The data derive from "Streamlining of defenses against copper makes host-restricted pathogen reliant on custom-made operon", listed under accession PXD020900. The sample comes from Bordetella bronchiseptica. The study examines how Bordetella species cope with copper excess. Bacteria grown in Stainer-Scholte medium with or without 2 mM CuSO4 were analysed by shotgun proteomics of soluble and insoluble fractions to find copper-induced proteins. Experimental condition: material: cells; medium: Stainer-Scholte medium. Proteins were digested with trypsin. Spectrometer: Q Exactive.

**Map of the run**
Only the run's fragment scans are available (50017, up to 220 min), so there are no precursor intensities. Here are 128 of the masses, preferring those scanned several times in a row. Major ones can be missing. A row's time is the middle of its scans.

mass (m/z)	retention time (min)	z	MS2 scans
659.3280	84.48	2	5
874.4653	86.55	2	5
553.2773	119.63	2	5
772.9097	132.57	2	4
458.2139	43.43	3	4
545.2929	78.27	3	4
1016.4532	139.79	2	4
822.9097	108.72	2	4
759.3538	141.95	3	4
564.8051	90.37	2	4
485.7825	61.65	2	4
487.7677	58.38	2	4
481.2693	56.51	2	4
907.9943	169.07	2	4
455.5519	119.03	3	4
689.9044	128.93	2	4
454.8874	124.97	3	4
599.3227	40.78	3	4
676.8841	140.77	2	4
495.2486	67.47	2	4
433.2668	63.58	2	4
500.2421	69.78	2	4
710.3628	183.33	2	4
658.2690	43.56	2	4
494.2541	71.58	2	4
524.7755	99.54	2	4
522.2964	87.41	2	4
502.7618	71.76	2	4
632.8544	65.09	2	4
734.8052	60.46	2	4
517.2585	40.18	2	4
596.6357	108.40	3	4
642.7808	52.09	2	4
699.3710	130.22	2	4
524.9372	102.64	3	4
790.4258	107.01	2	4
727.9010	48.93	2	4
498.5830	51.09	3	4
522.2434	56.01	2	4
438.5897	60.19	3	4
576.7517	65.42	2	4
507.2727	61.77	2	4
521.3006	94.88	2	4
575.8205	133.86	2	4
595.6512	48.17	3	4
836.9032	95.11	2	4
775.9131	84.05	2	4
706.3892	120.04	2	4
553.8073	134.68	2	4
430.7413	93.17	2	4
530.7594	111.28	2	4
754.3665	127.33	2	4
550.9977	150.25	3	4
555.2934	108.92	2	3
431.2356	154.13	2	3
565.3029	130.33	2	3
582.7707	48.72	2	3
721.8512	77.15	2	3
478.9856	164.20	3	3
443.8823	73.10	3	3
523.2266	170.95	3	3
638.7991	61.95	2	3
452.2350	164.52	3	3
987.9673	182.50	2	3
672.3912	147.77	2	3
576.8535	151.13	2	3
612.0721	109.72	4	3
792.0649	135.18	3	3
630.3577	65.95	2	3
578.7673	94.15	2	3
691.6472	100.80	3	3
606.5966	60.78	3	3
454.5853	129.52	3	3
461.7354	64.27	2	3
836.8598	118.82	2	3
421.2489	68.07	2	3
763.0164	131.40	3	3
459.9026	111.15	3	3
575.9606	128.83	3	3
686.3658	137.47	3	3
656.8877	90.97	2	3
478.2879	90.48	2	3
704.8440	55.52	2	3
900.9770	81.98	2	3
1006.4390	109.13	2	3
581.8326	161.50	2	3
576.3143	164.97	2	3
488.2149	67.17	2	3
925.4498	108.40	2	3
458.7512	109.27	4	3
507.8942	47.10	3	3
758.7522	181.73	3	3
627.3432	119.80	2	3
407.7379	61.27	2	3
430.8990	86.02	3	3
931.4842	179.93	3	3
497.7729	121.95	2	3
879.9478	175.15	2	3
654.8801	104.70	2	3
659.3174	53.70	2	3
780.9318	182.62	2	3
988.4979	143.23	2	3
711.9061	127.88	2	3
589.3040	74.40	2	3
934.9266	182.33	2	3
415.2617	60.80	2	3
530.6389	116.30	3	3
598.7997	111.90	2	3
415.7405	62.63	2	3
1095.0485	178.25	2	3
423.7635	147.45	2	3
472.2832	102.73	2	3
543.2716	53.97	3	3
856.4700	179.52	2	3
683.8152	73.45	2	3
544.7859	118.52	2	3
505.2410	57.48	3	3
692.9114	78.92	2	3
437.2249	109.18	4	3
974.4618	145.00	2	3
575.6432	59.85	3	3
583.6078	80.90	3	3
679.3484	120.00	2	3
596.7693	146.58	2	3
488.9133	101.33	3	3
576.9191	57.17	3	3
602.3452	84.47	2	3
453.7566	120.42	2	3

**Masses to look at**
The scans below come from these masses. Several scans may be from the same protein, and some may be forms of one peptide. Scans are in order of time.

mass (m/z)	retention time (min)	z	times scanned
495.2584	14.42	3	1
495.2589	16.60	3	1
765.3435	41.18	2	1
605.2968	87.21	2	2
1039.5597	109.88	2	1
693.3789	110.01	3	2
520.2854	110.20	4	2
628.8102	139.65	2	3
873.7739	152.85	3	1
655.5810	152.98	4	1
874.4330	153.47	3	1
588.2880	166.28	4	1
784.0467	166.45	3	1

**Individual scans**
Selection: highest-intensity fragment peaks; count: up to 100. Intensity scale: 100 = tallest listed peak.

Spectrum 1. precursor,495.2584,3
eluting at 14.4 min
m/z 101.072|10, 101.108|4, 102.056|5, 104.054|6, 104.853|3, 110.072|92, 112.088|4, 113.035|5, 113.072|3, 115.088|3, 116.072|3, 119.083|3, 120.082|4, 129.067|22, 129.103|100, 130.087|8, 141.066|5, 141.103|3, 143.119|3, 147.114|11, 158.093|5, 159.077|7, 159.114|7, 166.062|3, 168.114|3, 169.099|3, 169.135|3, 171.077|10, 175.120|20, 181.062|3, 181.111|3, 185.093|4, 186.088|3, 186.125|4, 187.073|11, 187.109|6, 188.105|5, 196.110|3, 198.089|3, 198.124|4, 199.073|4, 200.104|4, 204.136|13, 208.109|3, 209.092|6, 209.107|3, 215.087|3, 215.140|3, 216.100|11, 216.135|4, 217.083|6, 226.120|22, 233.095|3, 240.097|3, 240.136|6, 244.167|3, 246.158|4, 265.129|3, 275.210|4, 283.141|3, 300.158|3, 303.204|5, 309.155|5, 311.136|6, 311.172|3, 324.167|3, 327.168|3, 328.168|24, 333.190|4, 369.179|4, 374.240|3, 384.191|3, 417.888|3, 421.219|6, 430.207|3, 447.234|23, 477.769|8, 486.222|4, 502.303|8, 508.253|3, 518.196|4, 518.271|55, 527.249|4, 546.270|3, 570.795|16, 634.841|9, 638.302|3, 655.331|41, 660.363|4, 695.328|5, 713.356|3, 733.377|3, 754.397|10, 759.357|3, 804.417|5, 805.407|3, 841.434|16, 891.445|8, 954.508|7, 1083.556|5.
Peak annotations: 101.108 imm(K); 102.056 imm(E); 110.072 imm(H); 112.088 imm(R-NH3); 141.066 internal SA-H2O; 158.093 y(1)-NH3; 159.077 internal SA; 159.114 internal SV-CO; 169.099 internal SV-H2O; 175.120 y(1); 186.088 internal AN; 186.125 internal KG; 187.073 internal GE; 187.109 internal SV; 188.105 a(2); 198.089 b(2)-H2O; 199.073 b(2)-NH3; 216.100 b(2); 246.158 y(2); 300.158 internal GEL; 324.167 internal SVH; 327.168 b(3)-NH3; 328.168 y(6)^2; 333.190 y(3); 384.191 b(4)-NH3; 421.219 y(8)^2; 430.207 y(4)-NH3; 447.234 y(4); 477.769 y(9)^2; 518.271 y(5); 570.795 y(11)^2; 634.841 y(12)^2; 638.302 y(6)-NH3; 655.331 y(6); 713.356 b(7)-NH3; 754.397 y(7); 841.434 y(8); 954.508 y(9); 1083.556 y(10)
Plausible peptides:
1) TNKGELSVHANSAR (confidence 99%)
Protein: Lysine--tRNA ligase (lysS, Q7WK46)

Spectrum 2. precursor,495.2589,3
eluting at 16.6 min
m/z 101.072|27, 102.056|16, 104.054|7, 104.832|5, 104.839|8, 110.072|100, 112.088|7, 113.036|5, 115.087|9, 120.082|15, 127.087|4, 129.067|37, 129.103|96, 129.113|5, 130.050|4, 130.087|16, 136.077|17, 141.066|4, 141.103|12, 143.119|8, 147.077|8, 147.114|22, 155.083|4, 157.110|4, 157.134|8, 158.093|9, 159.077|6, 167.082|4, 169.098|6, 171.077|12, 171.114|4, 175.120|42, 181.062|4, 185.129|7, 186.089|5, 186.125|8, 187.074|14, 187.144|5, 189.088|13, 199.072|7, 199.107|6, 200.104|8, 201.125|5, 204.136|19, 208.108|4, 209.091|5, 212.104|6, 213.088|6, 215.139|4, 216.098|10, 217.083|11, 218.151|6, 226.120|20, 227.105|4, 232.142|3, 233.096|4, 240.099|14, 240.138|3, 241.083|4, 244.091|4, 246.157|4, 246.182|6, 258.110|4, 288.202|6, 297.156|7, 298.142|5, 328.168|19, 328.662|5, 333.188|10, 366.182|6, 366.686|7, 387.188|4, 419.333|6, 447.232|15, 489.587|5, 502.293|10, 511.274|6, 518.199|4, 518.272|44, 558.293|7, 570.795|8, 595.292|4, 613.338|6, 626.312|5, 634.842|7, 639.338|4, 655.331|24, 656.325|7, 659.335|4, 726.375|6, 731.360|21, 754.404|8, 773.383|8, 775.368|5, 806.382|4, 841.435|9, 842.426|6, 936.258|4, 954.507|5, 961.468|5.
The same precursor as scan 1, but 2 min later. Recurring here: that scan's y(5), y(6), y(6)^2, y(7), y(8), y(9), y(11)^2 and y(12)^2.
Peak annotations: 102.056 imm(E); 110.072 imm(H); 112.088 imm(R-NH3); 129.113 imm(R); 157.110 y(1)-H2O; 158.093 y(1)-NH3; 175.120 y(1); 199.072 b(2)-NH3; 216.098 b(2); 246.157 y(2); 328.168 y(6)^2; 333.188 y(3); 387.188 internal GELS; 447.232 y(4); 489.587 precursor-NH3^3; 518.272 y(5); 570.795 y(11)^2; 626.312 b(6)-NH3; 634.842 y(12)^2; 655.331 y(6); 754.404 y(7); 841.435 y(8); 954.507 y(9)
Plausible peptides:
1) TNKGELSVHANSAR (confidence 99%)
Protein: Lysine--tRNA ligase (lysS, Q7WK46)

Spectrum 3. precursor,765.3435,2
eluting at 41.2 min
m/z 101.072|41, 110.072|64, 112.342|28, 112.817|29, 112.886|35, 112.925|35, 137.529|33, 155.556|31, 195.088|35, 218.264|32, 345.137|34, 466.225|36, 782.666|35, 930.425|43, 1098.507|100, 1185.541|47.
Peak annotations: 101.072 imm(Q); 345.137 b(3); 930.425 y(8); 1098.507 y(10); 1185.541 y(11)
Plausible peptides:
1) TDQSPAPTAQDENR (confidence 60%)
Protein: Lysine--tRNA ligase (lysS, Q7WK46), if the peptide is right

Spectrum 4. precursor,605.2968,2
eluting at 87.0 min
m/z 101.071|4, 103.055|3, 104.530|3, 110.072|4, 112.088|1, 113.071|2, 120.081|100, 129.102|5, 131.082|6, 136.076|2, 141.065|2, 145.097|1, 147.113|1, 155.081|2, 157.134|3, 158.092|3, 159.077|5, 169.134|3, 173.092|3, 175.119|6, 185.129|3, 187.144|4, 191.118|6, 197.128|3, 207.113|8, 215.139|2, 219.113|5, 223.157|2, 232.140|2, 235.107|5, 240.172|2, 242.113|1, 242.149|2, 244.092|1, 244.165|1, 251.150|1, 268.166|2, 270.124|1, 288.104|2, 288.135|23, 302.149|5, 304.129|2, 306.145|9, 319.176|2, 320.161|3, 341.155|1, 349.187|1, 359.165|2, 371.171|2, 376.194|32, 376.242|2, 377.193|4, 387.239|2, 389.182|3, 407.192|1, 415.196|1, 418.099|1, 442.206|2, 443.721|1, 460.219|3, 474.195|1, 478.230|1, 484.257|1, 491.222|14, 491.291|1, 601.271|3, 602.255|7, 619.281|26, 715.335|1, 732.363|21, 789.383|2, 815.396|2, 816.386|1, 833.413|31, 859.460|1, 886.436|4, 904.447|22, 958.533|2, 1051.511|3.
Peak annotations: 101.071 imm(Q); 112.088 imm(R-NH3); 120.081 imm(F); 131.082 a(2); 141.065 b(2)-H2O; 145.097 internal AT-CO; 155.081 internal AT-H2O; 158.092 y(1)-NH3; 159.077 b(2); 173.092 internal AT; 175.119 y(1); 187.144 internal TL-CO; 191.118 internal FA-CO; 197.128 internal TL-H2O; 207.113 internal SF-CO; 215.139 internal TL; 219.113 internal FA; 232.140 y(2); 235.107 internal SF; 242.149 internal LQ; 244.092 internal QD; 288.135 b(3)-H2O; 302.149 y(3)-NH3; 306.145 b(3); 319.176 y(3); 320.161 internal FAT; 376.194 y(4); 407.192 internal SFAT; 443.721 y(9)-H2O^2; 460.219 b(5)-H2O; 474.195 y(5)-NH3; 478.230 b(5); 491.222 y(5); 601.271 y(6)-H2O; 602.255 y(6)-NH3; 619.281 y(6); 715.335 y(7)-NH3; 732.363 y(7); 815.396 y(8)-H2O; 816.386 b(8)-H2O; 833.413 y(8); 886.436 y(9)-H2O; 904.447 y(9); 1051.511 y(10)
Plausible peptides:
1) ASFATLQDGSGR (confidence 99%)
Protein: Lysine--tRNA ligase (lysS, Q7WK46)

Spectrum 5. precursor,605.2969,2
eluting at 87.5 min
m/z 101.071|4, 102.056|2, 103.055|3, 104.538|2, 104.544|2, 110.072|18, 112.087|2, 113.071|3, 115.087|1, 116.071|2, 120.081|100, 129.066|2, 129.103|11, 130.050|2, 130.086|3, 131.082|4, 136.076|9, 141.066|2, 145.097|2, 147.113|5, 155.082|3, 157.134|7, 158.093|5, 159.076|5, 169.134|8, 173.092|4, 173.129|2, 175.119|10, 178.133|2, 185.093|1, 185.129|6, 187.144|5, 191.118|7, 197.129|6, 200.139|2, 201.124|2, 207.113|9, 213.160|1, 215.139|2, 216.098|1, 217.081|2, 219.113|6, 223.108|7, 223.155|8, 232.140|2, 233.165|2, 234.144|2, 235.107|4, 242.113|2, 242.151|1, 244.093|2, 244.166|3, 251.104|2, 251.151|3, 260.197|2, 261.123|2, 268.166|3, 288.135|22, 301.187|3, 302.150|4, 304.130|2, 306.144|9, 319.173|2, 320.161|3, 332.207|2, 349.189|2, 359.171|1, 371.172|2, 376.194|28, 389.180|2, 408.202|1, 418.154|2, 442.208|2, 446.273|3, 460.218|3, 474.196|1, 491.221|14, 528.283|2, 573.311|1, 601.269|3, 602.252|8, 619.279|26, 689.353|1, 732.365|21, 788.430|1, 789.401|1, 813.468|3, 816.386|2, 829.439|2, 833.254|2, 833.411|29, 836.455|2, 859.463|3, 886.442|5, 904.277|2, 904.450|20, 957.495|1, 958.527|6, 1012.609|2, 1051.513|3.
The same precursor as scan 4. Shared peaks include that scan's y(3), y(4), y(5), y(6), y(7), y(8), y(9) and y(10).
Peak annotations: 101.071 imm(Q); 112.087 imm(R-NH3); 120.081 imm(F); 131.082 a(2); 141.066 b(2)-H2O; 145.097 internal AT-CO; 155.082 internal AT-H2O; 158.093 y(1)-NH3; 159.076 b(2); 173.092 internal AT; 175.119 y(1); 187.144 internal TL-CO; 191.118 internal FA-CO; 197.129 internal TL-H2O; 207.113 internal SF-CO; 215.139 internal TL; 216.098 internal QD-CO; 219.113 internal FA; 232.140 y(2); 235.107 internal SF; 242.151 internal LQ; 244.093 internal QD; 288.135 b(3)-H2O; 302.150 y(3)-NH3; 306.144 b(3); 319.173 y(3); 320.161 internal FAT; 359.171 b(4)-H2O; 376.194 y(4); 408.202 y(8)-H2O^2; 460.218 b(5)-H2O; 474.196 y(5)-NH3; 491.221 y(5); 601.269 y(6)-H2O; 602.252 y(6)-NH3; 619.279 y(6); 732.365 y(7); 816.386 b(8)-H2O; 833.411 y(8); 886.442 y(9)-H2O; 904.450 y(9); 1051.513 y(10)
Plausible peptides:
1) ASFATLQDGSGR (confidence 99%)
Protein: Lysine--tRNA ligase (lysS, Q7WK46)

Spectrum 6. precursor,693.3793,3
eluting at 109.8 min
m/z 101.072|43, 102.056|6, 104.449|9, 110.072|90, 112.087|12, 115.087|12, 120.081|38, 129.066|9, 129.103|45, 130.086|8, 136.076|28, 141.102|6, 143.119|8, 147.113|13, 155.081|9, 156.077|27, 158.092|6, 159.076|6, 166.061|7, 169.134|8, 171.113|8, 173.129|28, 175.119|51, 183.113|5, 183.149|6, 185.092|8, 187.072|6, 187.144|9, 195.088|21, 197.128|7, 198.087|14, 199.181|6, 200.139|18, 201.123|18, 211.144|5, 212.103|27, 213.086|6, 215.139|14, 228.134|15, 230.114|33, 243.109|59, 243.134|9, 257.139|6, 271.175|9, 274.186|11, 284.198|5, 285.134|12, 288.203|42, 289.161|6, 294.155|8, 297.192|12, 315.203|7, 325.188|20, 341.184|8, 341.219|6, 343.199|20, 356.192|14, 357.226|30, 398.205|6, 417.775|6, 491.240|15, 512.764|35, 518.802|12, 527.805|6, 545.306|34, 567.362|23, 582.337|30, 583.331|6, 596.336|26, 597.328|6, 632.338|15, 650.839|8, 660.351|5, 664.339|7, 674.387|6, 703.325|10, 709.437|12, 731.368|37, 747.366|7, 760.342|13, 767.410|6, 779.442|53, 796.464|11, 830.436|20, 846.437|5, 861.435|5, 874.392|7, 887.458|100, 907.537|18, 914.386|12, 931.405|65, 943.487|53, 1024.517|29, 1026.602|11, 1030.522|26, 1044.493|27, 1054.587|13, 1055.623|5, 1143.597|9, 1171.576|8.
Peak annotations: 101.072 imm(Q); 102.056 imm(E); 110.072 imm(H); 112.087 imm(R-NH3); 120.081 imm(F); 143.119 internal VA-CO; 158.092 y(1)-NH3; 159.076 internal AD-CO; 171.113 internal VA; 173.129 a(2); 175.119 y(1); 183.113 b(2)-H2O; 183.149 internal PL-CO; 185.092 internal PD-CO; 187.072 internal AD; 195.088 internal HG; 201.123 b(2); 211.144 internal PL; 213.086 internal PD; 215.139 internal EL-CO; 228.134 internal GVA; 243.134 internal EL; 257.139 internal FH-CO; 271.175 y(2)-NH3; 285.134 internal FH; 288.203 y(2); 294.155 internal HGV; 341.184 internal PDK; 357.226 b(3); 512.764 y(9)^2; 518.802 b(9)-H2O^2; 527.805 b(9)^2; 545.306 y(4); 567.362 b(5); 596.336 b(10)^2; 674.387 b(12)^2; 731.368 y(6); 767.410 b(14)^2; 779.442 b(7); 830.436 y(7); 887.458 y(8); 907.537 b(8); 1024.517 y(9); 1171.576 y(10)
Plausible peptides:
1) SLRPLPDKFHGVADQELR (confidence 99%)
Protein: Lysine--tRNA ligase (lysS, Q7WK46)

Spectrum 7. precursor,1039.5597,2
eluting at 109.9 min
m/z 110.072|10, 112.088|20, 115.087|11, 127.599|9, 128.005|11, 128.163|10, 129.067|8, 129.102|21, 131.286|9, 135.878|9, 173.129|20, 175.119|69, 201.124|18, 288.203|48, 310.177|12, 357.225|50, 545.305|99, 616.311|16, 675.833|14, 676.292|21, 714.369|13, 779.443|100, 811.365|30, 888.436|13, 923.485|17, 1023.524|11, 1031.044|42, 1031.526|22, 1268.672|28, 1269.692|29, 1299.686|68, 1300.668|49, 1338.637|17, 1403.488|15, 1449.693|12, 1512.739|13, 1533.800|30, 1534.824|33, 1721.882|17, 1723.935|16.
The same neutral mass as scan 6, at another charge and at about the same time. The peaks in common include that scan's b(2), b(3), b(7), y(1), y(2) and y(4).
Peak annotations: 110.072 imm(H); 112.088 imm(R-NH3); 173.129 a(2); 175.119 y(1); 201.124 b(2); 288.203 y(2); 357.225 b(3); 545.305 y(4); 779.443 b(7); 1031.044 precursor-NH3^2; 1299.686 y(11)
Plausible peptides:
1) SLRPLPDKFHGVADQELR (confidence 90%)
Protein: Lysine--tRNA ligase (lysS, Q7WK46)

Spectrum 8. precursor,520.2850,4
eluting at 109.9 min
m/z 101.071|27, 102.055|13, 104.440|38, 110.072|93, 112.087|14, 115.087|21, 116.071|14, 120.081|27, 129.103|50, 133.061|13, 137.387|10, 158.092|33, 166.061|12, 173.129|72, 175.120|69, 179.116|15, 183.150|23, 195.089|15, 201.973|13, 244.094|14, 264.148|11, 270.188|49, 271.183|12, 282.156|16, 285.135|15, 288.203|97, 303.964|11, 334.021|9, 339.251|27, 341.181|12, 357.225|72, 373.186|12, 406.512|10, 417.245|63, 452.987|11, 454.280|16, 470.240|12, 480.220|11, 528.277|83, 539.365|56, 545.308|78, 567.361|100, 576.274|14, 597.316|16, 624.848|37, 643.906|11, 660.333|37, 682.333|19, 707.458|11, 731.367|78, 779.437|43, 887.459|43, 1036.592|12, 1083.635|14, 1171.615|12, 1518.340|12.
The same neutral mass as scan 6, in a different charge state and at about the same time. Shared peaks include that scan's b(3), b(5), b(7), y(1), y(2), y(4), y(6) and y(8).
Peak annotations: 101.071 imm(Q); 102.055 imm(E); 110.072 imm(H); 112.087 imm(R-NH3); 120.081 imm(F); 158.092 y(1)-NH3; 173.129 a(2); 175.120 y(1); 179.116 b(3)^2; 195.089 internal HG; 244.094 internal DQ; 264.148 y(4)-H2O^2; 285.135 internal FH; 288.203 y(2); 341.181 internal PDK; 357.225 b(3); 417.245 y(3); 454.280 b(4); 528.277 y(4)-NH3; 539.365 a(5); 545.308 y(4); 567.361 b(5); 624.848 b(11)^2; 660.333 y(5); 682.333 internal PDKFHG; 731.367 y(6); 779.437 b(7); 887.459 y(8); 1036.592 b(9)-H2O
Plausible peptides:
1) SLRPLPDKFHGVADQELR (confidence 99%)
Protein: Lysine--tRNA ligase (lysS, Q7WK46)

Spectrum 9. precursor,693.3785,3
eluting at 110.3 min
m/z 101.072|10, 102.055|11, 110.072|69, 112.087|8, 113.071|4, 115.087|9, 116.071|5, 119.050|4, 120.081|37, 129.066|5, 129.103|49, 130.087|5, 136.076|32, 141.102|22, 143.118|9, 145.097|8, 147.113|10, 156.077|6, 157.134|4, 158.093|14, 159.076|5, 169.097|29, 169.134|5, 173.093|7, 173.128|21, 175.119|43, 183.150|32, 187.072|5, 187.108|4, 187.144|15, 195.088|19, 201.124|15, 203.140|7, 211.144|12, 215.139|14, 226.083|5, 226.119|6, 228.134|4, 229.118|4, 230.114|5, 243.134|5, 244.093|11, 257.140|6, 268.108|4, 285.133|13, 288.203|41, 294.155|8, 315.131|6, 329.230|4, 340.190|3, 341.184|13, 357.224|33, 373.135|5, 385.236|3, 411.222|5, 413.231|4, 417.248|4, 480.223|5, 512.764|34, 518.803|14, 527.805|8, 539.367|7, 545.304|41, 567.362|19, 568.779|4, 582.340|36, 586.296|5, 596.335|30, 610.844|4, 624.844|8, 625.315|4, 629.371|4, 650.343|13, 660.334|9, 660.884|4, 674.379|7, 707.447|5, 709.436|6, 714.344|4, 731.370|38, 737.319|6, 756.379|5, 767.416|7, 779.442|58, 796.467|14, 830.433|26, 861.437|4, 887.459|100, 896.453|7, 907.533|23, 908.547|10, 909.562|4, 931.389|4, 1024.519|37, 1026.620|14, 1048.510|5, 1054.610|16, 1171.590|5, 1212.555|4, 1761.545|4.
The same precursor as scan 6. Shared peaks include scan 6's y(2), y(4), y(6), y(7), y(8), y(9), y(9)^2 and y(10).
Peak annotations: 101.072 imm(Q); 102.055 imm(E); 110.072 imm(H); 112.087 imm(R-NH3); 120.081 imm(F); 158.093 y(1)-NH3; 159.076 internal AD-CO; 173.128 a(2); 175.119 y(1); 183.150 internal PL-CO; 187.072 internal AD; 195.088 internal HG; 201.124 b(2); 211.144 internal PL; 215.139 internal EL-CO; 228.134 internal GVA; 243.134 internal EL; 244.093 internal DQ; 257.140 internal FH-CO; 285.133 internal FH; 288.203 y(2); 294.155 internal HGV; 315.131 internal ADQ; 329.230 a(3); 341.184 internal PDK; 357.224 b(3); 373.135 internal DQE; 413.231 internal KFH; 417.248 y(3); 512.764 y(9)^2; 518.803 b(9)-H2O^2; 527.805 b(9)^2; 539.367 a(5); 545.304 y(4); 567.362 b(5); 586.296 y(10)^2; 596.335 b(10)^2; 624.844 b(11)^2; 650.343 y(11)^2; 660.334 y(5); 674.379 b(12)^2; 714.344 y(6)-NH3; 731.370 y(6); 756.379 y(13)^2; 767.416 b(14)^2; 779.442 b(7); 830.433 y(7); 887.459 y(8); 907.533 b(8); 1024.519 y(9); 1054.610 b(9); 1171.590 y(10)
Plausible peptides:
1) SLRPLPDKFHGVADQELR (confidence 99%)
Protein: Lysine--tRNA ligase (lysS, Q7WK46)

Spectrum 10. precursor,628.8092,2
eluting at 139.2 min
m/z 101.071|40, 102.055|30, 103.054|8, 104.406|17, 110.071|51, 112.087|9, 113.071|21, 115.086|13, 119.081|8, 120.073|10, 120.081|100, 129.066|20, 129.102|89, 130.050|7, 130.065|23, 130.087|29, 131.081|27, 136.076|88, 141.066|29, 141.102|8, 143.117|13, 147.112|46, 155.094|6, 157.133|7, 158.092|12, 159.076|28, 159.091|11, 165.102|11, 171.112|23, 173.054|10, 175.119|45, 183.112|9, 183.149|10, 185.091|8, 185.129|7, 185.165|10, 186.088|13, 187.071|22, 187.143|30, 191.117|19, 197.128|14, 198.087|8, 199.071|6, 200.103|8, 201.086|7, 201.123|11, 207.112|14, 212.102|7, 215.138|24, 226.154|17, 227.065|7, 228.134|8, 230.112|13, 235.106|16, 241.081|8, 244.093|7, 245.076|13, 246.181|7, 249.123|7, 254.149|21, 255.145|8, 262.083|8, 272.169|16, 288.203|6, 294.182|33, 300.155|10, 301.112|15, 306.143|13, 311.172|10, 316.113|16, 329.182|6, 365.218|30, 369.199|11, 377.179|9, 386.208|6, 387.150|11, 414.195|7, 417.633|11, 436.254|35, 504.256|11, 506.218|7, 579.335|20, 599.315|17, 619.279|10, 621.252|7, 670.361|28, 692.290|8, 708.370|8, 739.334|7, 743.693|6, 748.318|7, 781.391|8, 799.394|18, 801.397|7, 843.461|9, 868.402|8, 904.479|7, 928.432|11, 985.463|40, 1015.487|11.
Peak annotations: 102.055 imm(E); 120.081 imm(F); 129.102 y(1)-H2O; 130.087 y(1)-NH3; 131.081 a(2); 136.076 imm(Y); 141.066 b(2)-H2O; 147.112 y(1); 159.076 b(2); 254.149 b(3)-H2O; 294.182 y(2); 300.155 internal LGE; 306.143 internal AYA; 311.172 b(4)-H2O; 316.113 internal GEE; 329.182 b(4); 365.218 y(3); 377.179 internal AYAA; 387.150 internal GEEA; 436.254 y(4); 599.315 y(5); 670.361 y(6); 781.391 y(7)-H2O; 799.394 y(7); 928.432 y(8); 985.463 y(9)
Plausible peptides:
1) GTLGEEAYAAFK (confidence 99%)
Protein: Lysine--tRNA ligase (lysS, Q7WK46)

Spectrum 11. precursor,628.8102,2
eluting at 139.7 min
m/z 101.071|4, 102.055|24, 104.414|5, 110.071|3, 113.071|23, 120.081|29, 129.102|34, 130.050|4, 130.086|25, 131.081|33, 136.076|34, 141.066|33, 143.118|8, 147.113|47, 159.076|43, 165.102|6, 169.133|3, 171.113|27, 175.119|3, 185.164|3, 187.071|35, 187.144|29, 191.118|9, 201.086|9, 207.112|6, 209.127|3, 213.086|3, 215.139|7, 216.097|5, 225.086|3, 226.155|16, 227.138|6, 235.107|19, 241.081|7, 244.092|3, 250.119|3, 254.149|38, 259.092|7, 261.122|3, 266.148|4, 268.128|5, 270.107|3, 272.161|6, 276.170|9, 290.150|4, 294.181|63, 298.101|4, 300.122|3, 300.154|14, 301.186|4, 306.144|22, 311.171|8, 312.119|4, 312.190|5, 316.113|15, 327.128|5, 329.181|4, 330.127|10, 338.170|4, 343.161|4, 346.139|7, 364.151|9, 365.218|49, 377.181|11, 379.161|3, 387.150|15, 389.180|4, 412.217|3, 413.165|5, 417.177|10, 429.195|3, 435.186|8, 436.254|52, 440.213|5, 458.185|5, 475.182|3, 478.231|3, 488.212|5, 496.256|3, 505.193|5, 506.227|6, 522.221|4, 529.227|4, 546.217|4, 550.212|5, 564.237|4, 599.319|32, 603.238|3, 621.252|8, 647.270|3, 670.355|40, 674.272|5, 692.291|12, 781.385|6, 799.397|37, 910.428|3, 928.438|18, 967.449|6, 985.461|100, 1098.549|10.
The same precursor as scan 10. Recurring here: scan 10's y(2), y(3), y(4), y(5), y(6), y(7), y(8) and y(9).
Peak annotations: 102.055 imm(E); 120.081 imm(F); 129.102 y(1)-H2O; 130.086 y(1)-NH3; 131.081 a(2); 136.076 imm(Y); 141.066 b(2)-H2O; 143.118 internal LG-CO; 147.113 y(1); 159.076 b(2); 171.113 internal LG; 187.071 internal GE; 187.144 internal TL-CO; 201.086 internal EA; 207.112 internal AY-CO; 215.139 internal TL; 235.107 internal AY; 241.081 internal EE-H2O; 254.149 b(3)-H2O; 259.092 internal EE; 272.161 b(3); 276.170 y(2)-H2O; 290.150 internal AAF; 294.181 y(2); 298.101 internal GEE-H2O; 300.154 internal LGE; 301.186 a(4); 306.144 internal AYA; 311.171 b(4)-H2O; 312.119 internal EEA-H2O; 316.113 internal GEE; 329.181 b(4); 330.127 internal EEA; 346.139 internal EAY-H2O; 364.151 internal EAY; 365.218 y(3); 377.181 internal AYAA; 387.150 internal GEEA; 429.195 internal LGEE; 435.186 internal EAYA; 436.254 y(4); 440.213 b(5)-H2O; 599.319 y(5); 670.355 y(6); 781.385 y(7)-H2O; 799.397 y(7); 910.428 y(8)-H2O; 928.438 y(8); 967.449 y(9)-H2O; 985.461 y(9); 1098.549 y(10)
Plausible peptides:
1) GTLGEEAYAAFK (confidence 99%)
Protein: Lysine--tRNA ligase (lysS, Q7WK46)

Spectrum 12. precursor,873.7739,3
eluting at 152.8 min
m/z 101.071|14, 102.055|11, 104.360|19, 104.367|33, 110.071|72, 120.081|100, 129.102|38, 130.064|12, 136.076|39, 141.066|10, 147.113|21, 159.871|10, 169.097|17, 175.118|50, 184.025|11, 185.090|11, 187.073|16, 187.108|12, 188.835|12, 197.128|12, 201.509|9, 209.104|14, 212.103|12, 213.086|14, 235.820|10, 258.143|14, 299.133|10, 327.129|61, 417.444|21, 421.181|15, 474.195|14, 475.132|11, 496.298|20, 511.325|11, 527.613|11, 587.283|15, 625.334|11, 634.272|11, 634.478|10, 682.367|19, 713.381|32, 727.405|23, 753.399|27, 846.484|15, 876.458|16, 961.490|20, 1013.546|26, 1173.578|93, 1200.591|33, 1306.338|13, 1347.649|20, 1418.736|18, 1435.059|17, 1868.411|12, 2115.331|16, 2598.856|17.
Peak annotations: 102.055 imm(E); 110.071 imm(H); 120.081 imm(F); 175.118 y(1); 185.090 internal PD-CO; 197.128 internal VP; 209.104 internal AH; 212.103 internal PN; 213.086 internal PD; 258.143 internal TGV; 327.129 internal PND; 421.181 internal PDAH; 474.195 internal FPND; 496.298 y(4); 587.283 y(11)^2; 682.367 y(6); 727.405 b(7); 753.399 y(7); 961.490 y(9); 1173.578 y(11); 1200.591 b(11); 1347.649 b(12)
Plausible peptides:
1) LRETGVAFPNDFVPDAHAADLHAR (confidence 90%)
Protein: Lysine--tRNA ligase (lysS, Q7WK46)

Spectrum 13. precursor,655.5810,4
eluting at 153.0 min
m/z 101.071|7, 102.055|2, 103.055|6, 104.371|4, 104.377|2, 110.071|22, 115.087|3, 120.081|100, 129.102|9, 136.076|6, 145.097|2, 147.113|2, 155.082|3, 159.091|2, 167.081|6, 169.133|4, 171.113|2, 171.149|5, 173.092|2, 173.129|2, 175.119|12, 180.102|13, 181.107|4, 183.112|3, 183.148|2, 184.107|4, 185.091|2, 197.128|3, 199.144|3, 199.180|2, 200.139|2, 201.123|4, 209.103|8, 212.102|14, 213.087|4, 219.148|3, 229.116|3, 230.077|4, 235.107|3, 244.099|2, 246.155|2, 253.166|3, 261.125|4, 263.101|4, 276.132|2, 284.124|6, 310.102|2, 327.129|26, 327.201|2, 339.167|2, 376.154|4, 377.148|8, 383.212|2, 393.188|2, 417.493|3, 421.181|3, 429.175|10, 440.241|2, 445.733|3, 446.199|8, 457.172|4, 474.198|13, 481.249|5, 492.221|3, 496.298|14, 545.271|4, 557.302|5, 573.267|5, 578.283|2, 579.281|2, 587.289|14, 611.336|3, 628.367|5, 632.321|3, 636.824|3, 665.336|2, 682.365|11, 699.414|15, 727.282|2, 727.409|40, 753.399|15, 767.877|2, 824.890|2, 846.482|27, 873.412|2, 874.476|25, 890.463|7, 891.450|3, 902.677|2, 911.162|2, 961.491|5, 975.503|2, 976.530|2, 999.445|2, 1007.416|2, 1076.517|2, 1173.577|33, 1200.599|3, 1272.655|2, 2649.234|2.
Same neutral mass as scan 12, in a different charge state and at about the same time. The peaks in common include that scan's b(11), y(1), y(4), y(6), y(7), y(9), y(11) and y(11)^2.
Peak annotations: 102.055 imm(E); 110.071 imm(H); 120.081 imm(F); 169.133 internal VP-CO; 171.113 internal VA; 175.119 y(1); 181.107 internal AH-CO; 184.107 internal PN-CO; 185.091 internal PD-CO; 197.128 internal VP; 201.123 internal DL-CO; 209.103 internal AH; 212.102 internal PN; 213.087 internal PD; 229.116 internal DL; 230.077 internal ND; 235.107 internal DF-CO; 246.155 y(2); 253.166 b(2)-NH3; 263.101 internal DF; 284.124 internal PDA; 327.129 internal PND; 383.212 y(3); 421.181 internal PDAH; 445.733 y(8)^2; 474.198 internal FPND; 481.249 y(9)^2; 492.221 internal PDAHA; 496.298 y(4); 557.302 b(5); 573.267 internal PNDFV; 578.283 y(11)-H2O^2; 587.289 y(11)^2; 611.336 y(5); 636.824 y(12)^2; 665.336 y(6)-NH3; 682.365 y(6); 699.414 a(7); 727.409 b(7); 753.399 y(7); 767.877 y(14)^2; 824.890 y(15)^2; 846.482 a(8); 873.412 y(16)^2; 874.476 b(8); 890.463 y(8); 961.491 y(9); 1076.517 y(10); 1173.577 y(11); 1200.599 b(11); 1272.655 y(12)
Plausible peptides:
1) LRETGVAFPNDFVPDAHAADLHAR (confidence 99%)
Protein: Lysine--tRNA ligase (lysS, Q7WK46)

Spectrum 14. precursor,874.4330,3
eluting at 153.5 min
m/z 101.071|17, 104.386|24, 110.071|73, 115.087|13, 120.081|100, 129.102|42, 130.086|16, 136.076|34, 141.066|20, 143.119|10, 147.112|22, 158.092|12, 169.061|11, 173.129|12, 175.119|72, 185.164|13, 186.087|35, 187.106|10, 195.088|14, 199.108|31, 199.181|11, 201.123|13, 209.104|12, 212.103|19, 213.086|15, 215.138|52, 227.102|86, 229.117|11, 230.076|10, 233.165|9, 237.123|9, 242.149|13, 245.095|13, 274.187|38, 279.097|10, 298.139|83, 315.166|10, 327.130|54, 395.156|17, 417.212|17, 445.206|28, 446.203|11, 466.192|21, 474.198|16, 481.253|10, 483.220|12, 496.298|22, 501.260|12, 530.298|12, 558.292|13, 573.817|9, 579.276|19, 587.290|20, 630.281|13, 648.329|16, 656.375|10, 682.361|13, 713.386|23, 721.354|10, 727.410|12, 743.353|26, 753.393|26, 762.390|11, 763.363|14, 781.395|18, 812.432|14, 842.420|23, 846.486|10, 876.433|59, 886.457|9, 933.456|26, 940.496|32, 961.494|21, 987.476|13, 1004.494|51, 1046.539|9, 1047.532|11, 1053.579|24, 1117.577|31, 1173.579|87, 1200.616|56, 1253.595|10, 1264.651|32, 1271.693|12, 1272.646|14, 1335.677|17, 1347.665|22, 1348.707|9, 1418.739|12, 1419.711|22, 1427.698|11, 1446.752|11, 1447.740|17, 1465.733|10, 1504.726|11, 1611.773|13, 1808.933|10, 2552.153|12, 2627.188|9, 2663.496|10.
Peak annotations: 110.071 imm(H); 120.081 imm(F); 158.092 y(1)-NH3; 175.119 y(1); 327.130 internal PND; 474.198 internal FPND; 481.253 y(9)^2; 496.298 y(4); 587.290 y(11)^2; 656.375 b(6); 682.361 y(6); 727.410 b(7); 753.393 y(7); 961.494 y(9); 1173.579 y(11); 1200.616 b(11); 1253.595 y(23)^2; 1272.646 y(12); 1347.665 b(12); 1418.739 a(13); 1419.711 y(13); 1446.752 b(13)
Plausible peptides:
1) LRETGVAFPNDFVPDAHAADLHAR via the M+2 peak (confidence 90%)
Protein: Lysine--tRNA ligase (lysS, Q7WK46)

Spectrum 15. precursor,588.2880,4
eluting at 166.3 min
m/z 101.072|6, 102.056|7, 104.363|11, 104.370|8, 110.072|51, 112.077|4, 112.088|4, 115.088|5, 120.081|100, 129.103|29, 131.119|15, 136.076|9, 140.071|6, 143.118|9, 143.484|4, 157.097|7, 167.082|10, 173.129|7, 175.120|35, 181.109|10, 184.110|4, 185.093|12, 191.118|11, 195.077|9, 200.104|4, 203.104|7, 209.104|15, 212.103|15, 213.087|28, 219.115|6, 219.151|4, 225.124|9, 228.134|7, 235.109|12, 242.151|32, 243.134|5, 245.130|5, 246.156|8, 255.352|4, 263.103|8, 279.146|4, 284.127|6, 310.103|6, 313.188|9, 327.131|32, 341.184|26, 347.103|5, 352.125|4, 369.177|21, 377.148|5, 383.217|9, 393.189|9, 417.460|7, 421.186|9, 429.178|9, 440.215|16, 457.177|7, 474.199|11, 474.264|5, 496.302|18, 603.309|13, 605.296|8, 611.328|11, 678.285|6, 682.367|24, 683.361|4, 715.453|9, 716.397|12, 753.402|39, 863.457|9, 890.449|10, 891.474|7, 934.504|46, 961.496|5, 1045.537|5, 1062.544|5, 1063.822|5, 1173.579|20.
Compared with scan 13, this peptide measures about 269.17 Da lighter. Recurring here: scan 13's y(2), y(3), y(4), y(5), y(6), y(7), y(9) and y(11). Moved by the same mass: that scan's b(8) to 605.296 (b(6) here).
Peak annotations: 102.056 a(1); 110.072 imm(H); 112.088 imm(R-NH3); 120.081 imm(F); 129.103 internal GV-CO; 157.097 internal GV; 175.120 y(1); 181.109 internal AH-CO; 184.110 internal PN-CO; 191.118 internal AF-CO; 203.104 a(2); 209.104 internal AH; 212.103 internal PN; 213.087 b(2)-H2O; 219.115 internal AF; 228.134 internal GVA; 235.109 internal DF-CO; 245.130 internal FP; 246.156 y(2); 263.103 internal DF; 284.127 internal PDA; 327.131 internal PND; 369.177 b(4)-H2O; 377.148 internal NDF; 383.217 y(3); 421.186 internal PDAH; 440.215 b(5)-H2O; 474.199 internal FPND; 496.302 y(4); 605.296 b(6); 611.328 y(5); 682.367 y(6); 753.402 y(7); 961.496 y(9); 1173.579 y(11)
Plausible peptides:
1) ETGVAFPNDFVPDAHAADLHAR (confidence 99%)
Protein: Lysine--tRNA ligase (lysS, Q7WK46)

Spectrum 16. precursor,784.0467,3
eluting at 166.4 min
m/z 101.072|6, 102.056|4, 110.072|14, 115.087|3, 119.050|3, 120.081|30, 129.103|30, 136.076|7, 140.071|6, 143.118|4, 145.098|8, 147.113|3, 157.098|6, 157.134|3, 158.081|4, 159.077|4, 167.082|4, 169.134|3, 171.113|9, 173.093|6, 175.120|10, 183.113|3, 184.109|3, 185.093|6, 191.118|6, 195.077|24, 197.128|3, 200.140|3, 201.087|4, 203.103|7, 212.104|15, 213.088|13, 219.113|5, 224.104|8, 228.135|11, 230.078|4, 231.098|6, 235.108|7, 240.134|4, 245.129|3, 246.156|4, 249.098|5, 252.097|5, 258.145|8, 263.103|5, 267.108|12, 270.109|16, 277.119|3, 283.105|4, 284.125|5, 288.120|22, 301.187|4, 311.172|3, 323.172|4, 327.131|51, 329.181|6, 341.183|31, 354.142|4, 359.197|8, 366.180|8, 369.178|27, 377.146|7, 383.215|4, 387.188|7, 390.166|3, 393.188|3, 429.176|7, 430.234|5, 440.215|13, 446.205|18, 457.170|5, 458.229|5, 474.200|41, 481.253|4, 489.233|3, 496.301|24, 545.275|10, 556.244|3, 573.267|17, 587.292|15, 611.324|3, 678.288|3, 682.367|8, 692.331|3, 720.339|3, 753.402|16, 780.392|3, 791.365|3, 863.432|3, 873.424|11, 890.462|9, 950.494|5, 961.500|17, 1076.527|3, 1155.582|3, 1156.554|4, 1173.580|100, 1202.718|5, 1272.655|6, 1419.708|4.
Same neutral mass as scan 15, in a different charge state and at about the same time. Recurring here: scan 15's y(2), y(3), y(4), y(5), y(6), y(7), y(9) and y(11).
Peak annotations: 102.056 a(1); 110.072 imm(H); 120.081 imm(F); 129.103 internal GV-CO; 143.118 internal VA-CO; 157.098 internal GV; 159.077 internal TG; 169.134 internal VP-CO; 171.113 internal VA; 175.120 y(1); 184.109 internal PN-CO; 191.118 internal AF-CO; 197.128 internal VP; 203.103 a(2); 212.104 internal PN; 213.088 b(2)-H2O; 219.113 internal AF; 228.135 internal GVA; 230.078 internal ND; 231.098 b(2); 235.108 internal DF-CO; 240.134 internal TGV-H2O; 245.129 internal FP; 246.156 y(2); 258.145 internal TGV; 263.103 internal DF; 270.109 b(3)-H2O; 284.125 internal PDA; 288.120 b(3); 327.131 internal PND; 329.181 internal TGVA; 366.180 internal DLH; 369.178 b(4)-H2O; 377.146 internal NDF; 383.215 y(3); 387.188 b(4); 430.234 a(5); 440.215 b(5)-H2O; 458.229 b(5); 474.200 internal FPND; 481.253 y(9)^2; 496.301 y(4); 573.267 internal PNDFV; 587.292 y(11)^2; 611.324 y(5); 682.367 y(6); 753.402 y(7); 873.424 y(16)^2; 890.462 y(8); 961.500 y(9); 1076.527 y(10); 1156.554 y(11)-NH3; 1173.580 y(11); 1272.655 y(12); 1419.708 y(13)
Plausible peptides:
1) ETGVAFPNDFVPDAHAADLHAR (confidence 99%)
Protein: Lysine--tRNA ligase (lysS, Q7WK46)

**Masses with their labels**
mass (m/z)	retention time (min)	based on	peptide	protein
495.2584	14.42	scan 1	TNKGELSVHANSAR	lysS
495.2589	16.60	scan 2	TNKGELSVHANSAR	lysS
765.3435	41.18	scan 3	TDQSPAPTAQDENR (uncertain)	lysS, if the peptide is right
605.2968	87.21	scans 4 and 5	ASFATLQDGSGR	lysS
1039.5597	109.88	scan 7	SLRPLPDKFHGVADQELR	lysS
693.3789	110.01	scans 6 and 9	SLRPLPDKFHGVADQELR	lysS
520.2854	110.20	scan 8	SLRPLPDKFHGVADQELR	lysS
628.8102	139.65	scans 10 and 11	GTLGEEAYAAFK	lysS
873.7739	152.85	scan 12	LRETGVAFPNDFVPDAHAADLHAR	lysS
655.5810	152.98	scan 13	LRETGVAFPNDFVPDAHAADLHAR	lysS
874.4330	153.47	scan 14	LRETGVAFPNDFVPDAHAADLHAR via the M+2 peak	lysS
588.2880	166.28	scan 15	ETGVAFPNDFVPDAHAADLHAR	lysS
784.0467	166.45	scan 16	ETGVAFPNDFVPDAHAADLHAR	lysS

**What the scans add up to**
- Scans 1, 2, 4, 5, 6, 7, 8, 9, 10, 11, 12, 13, 14, 15 and 16: 6 peptides of Lysine--tRNA ligase (lysS, Q7WK46). These scans cover residues 27-50, 81-92, 100-111, 128-141 and 146-163 of its 506 residues. Scan 3 may belong here too.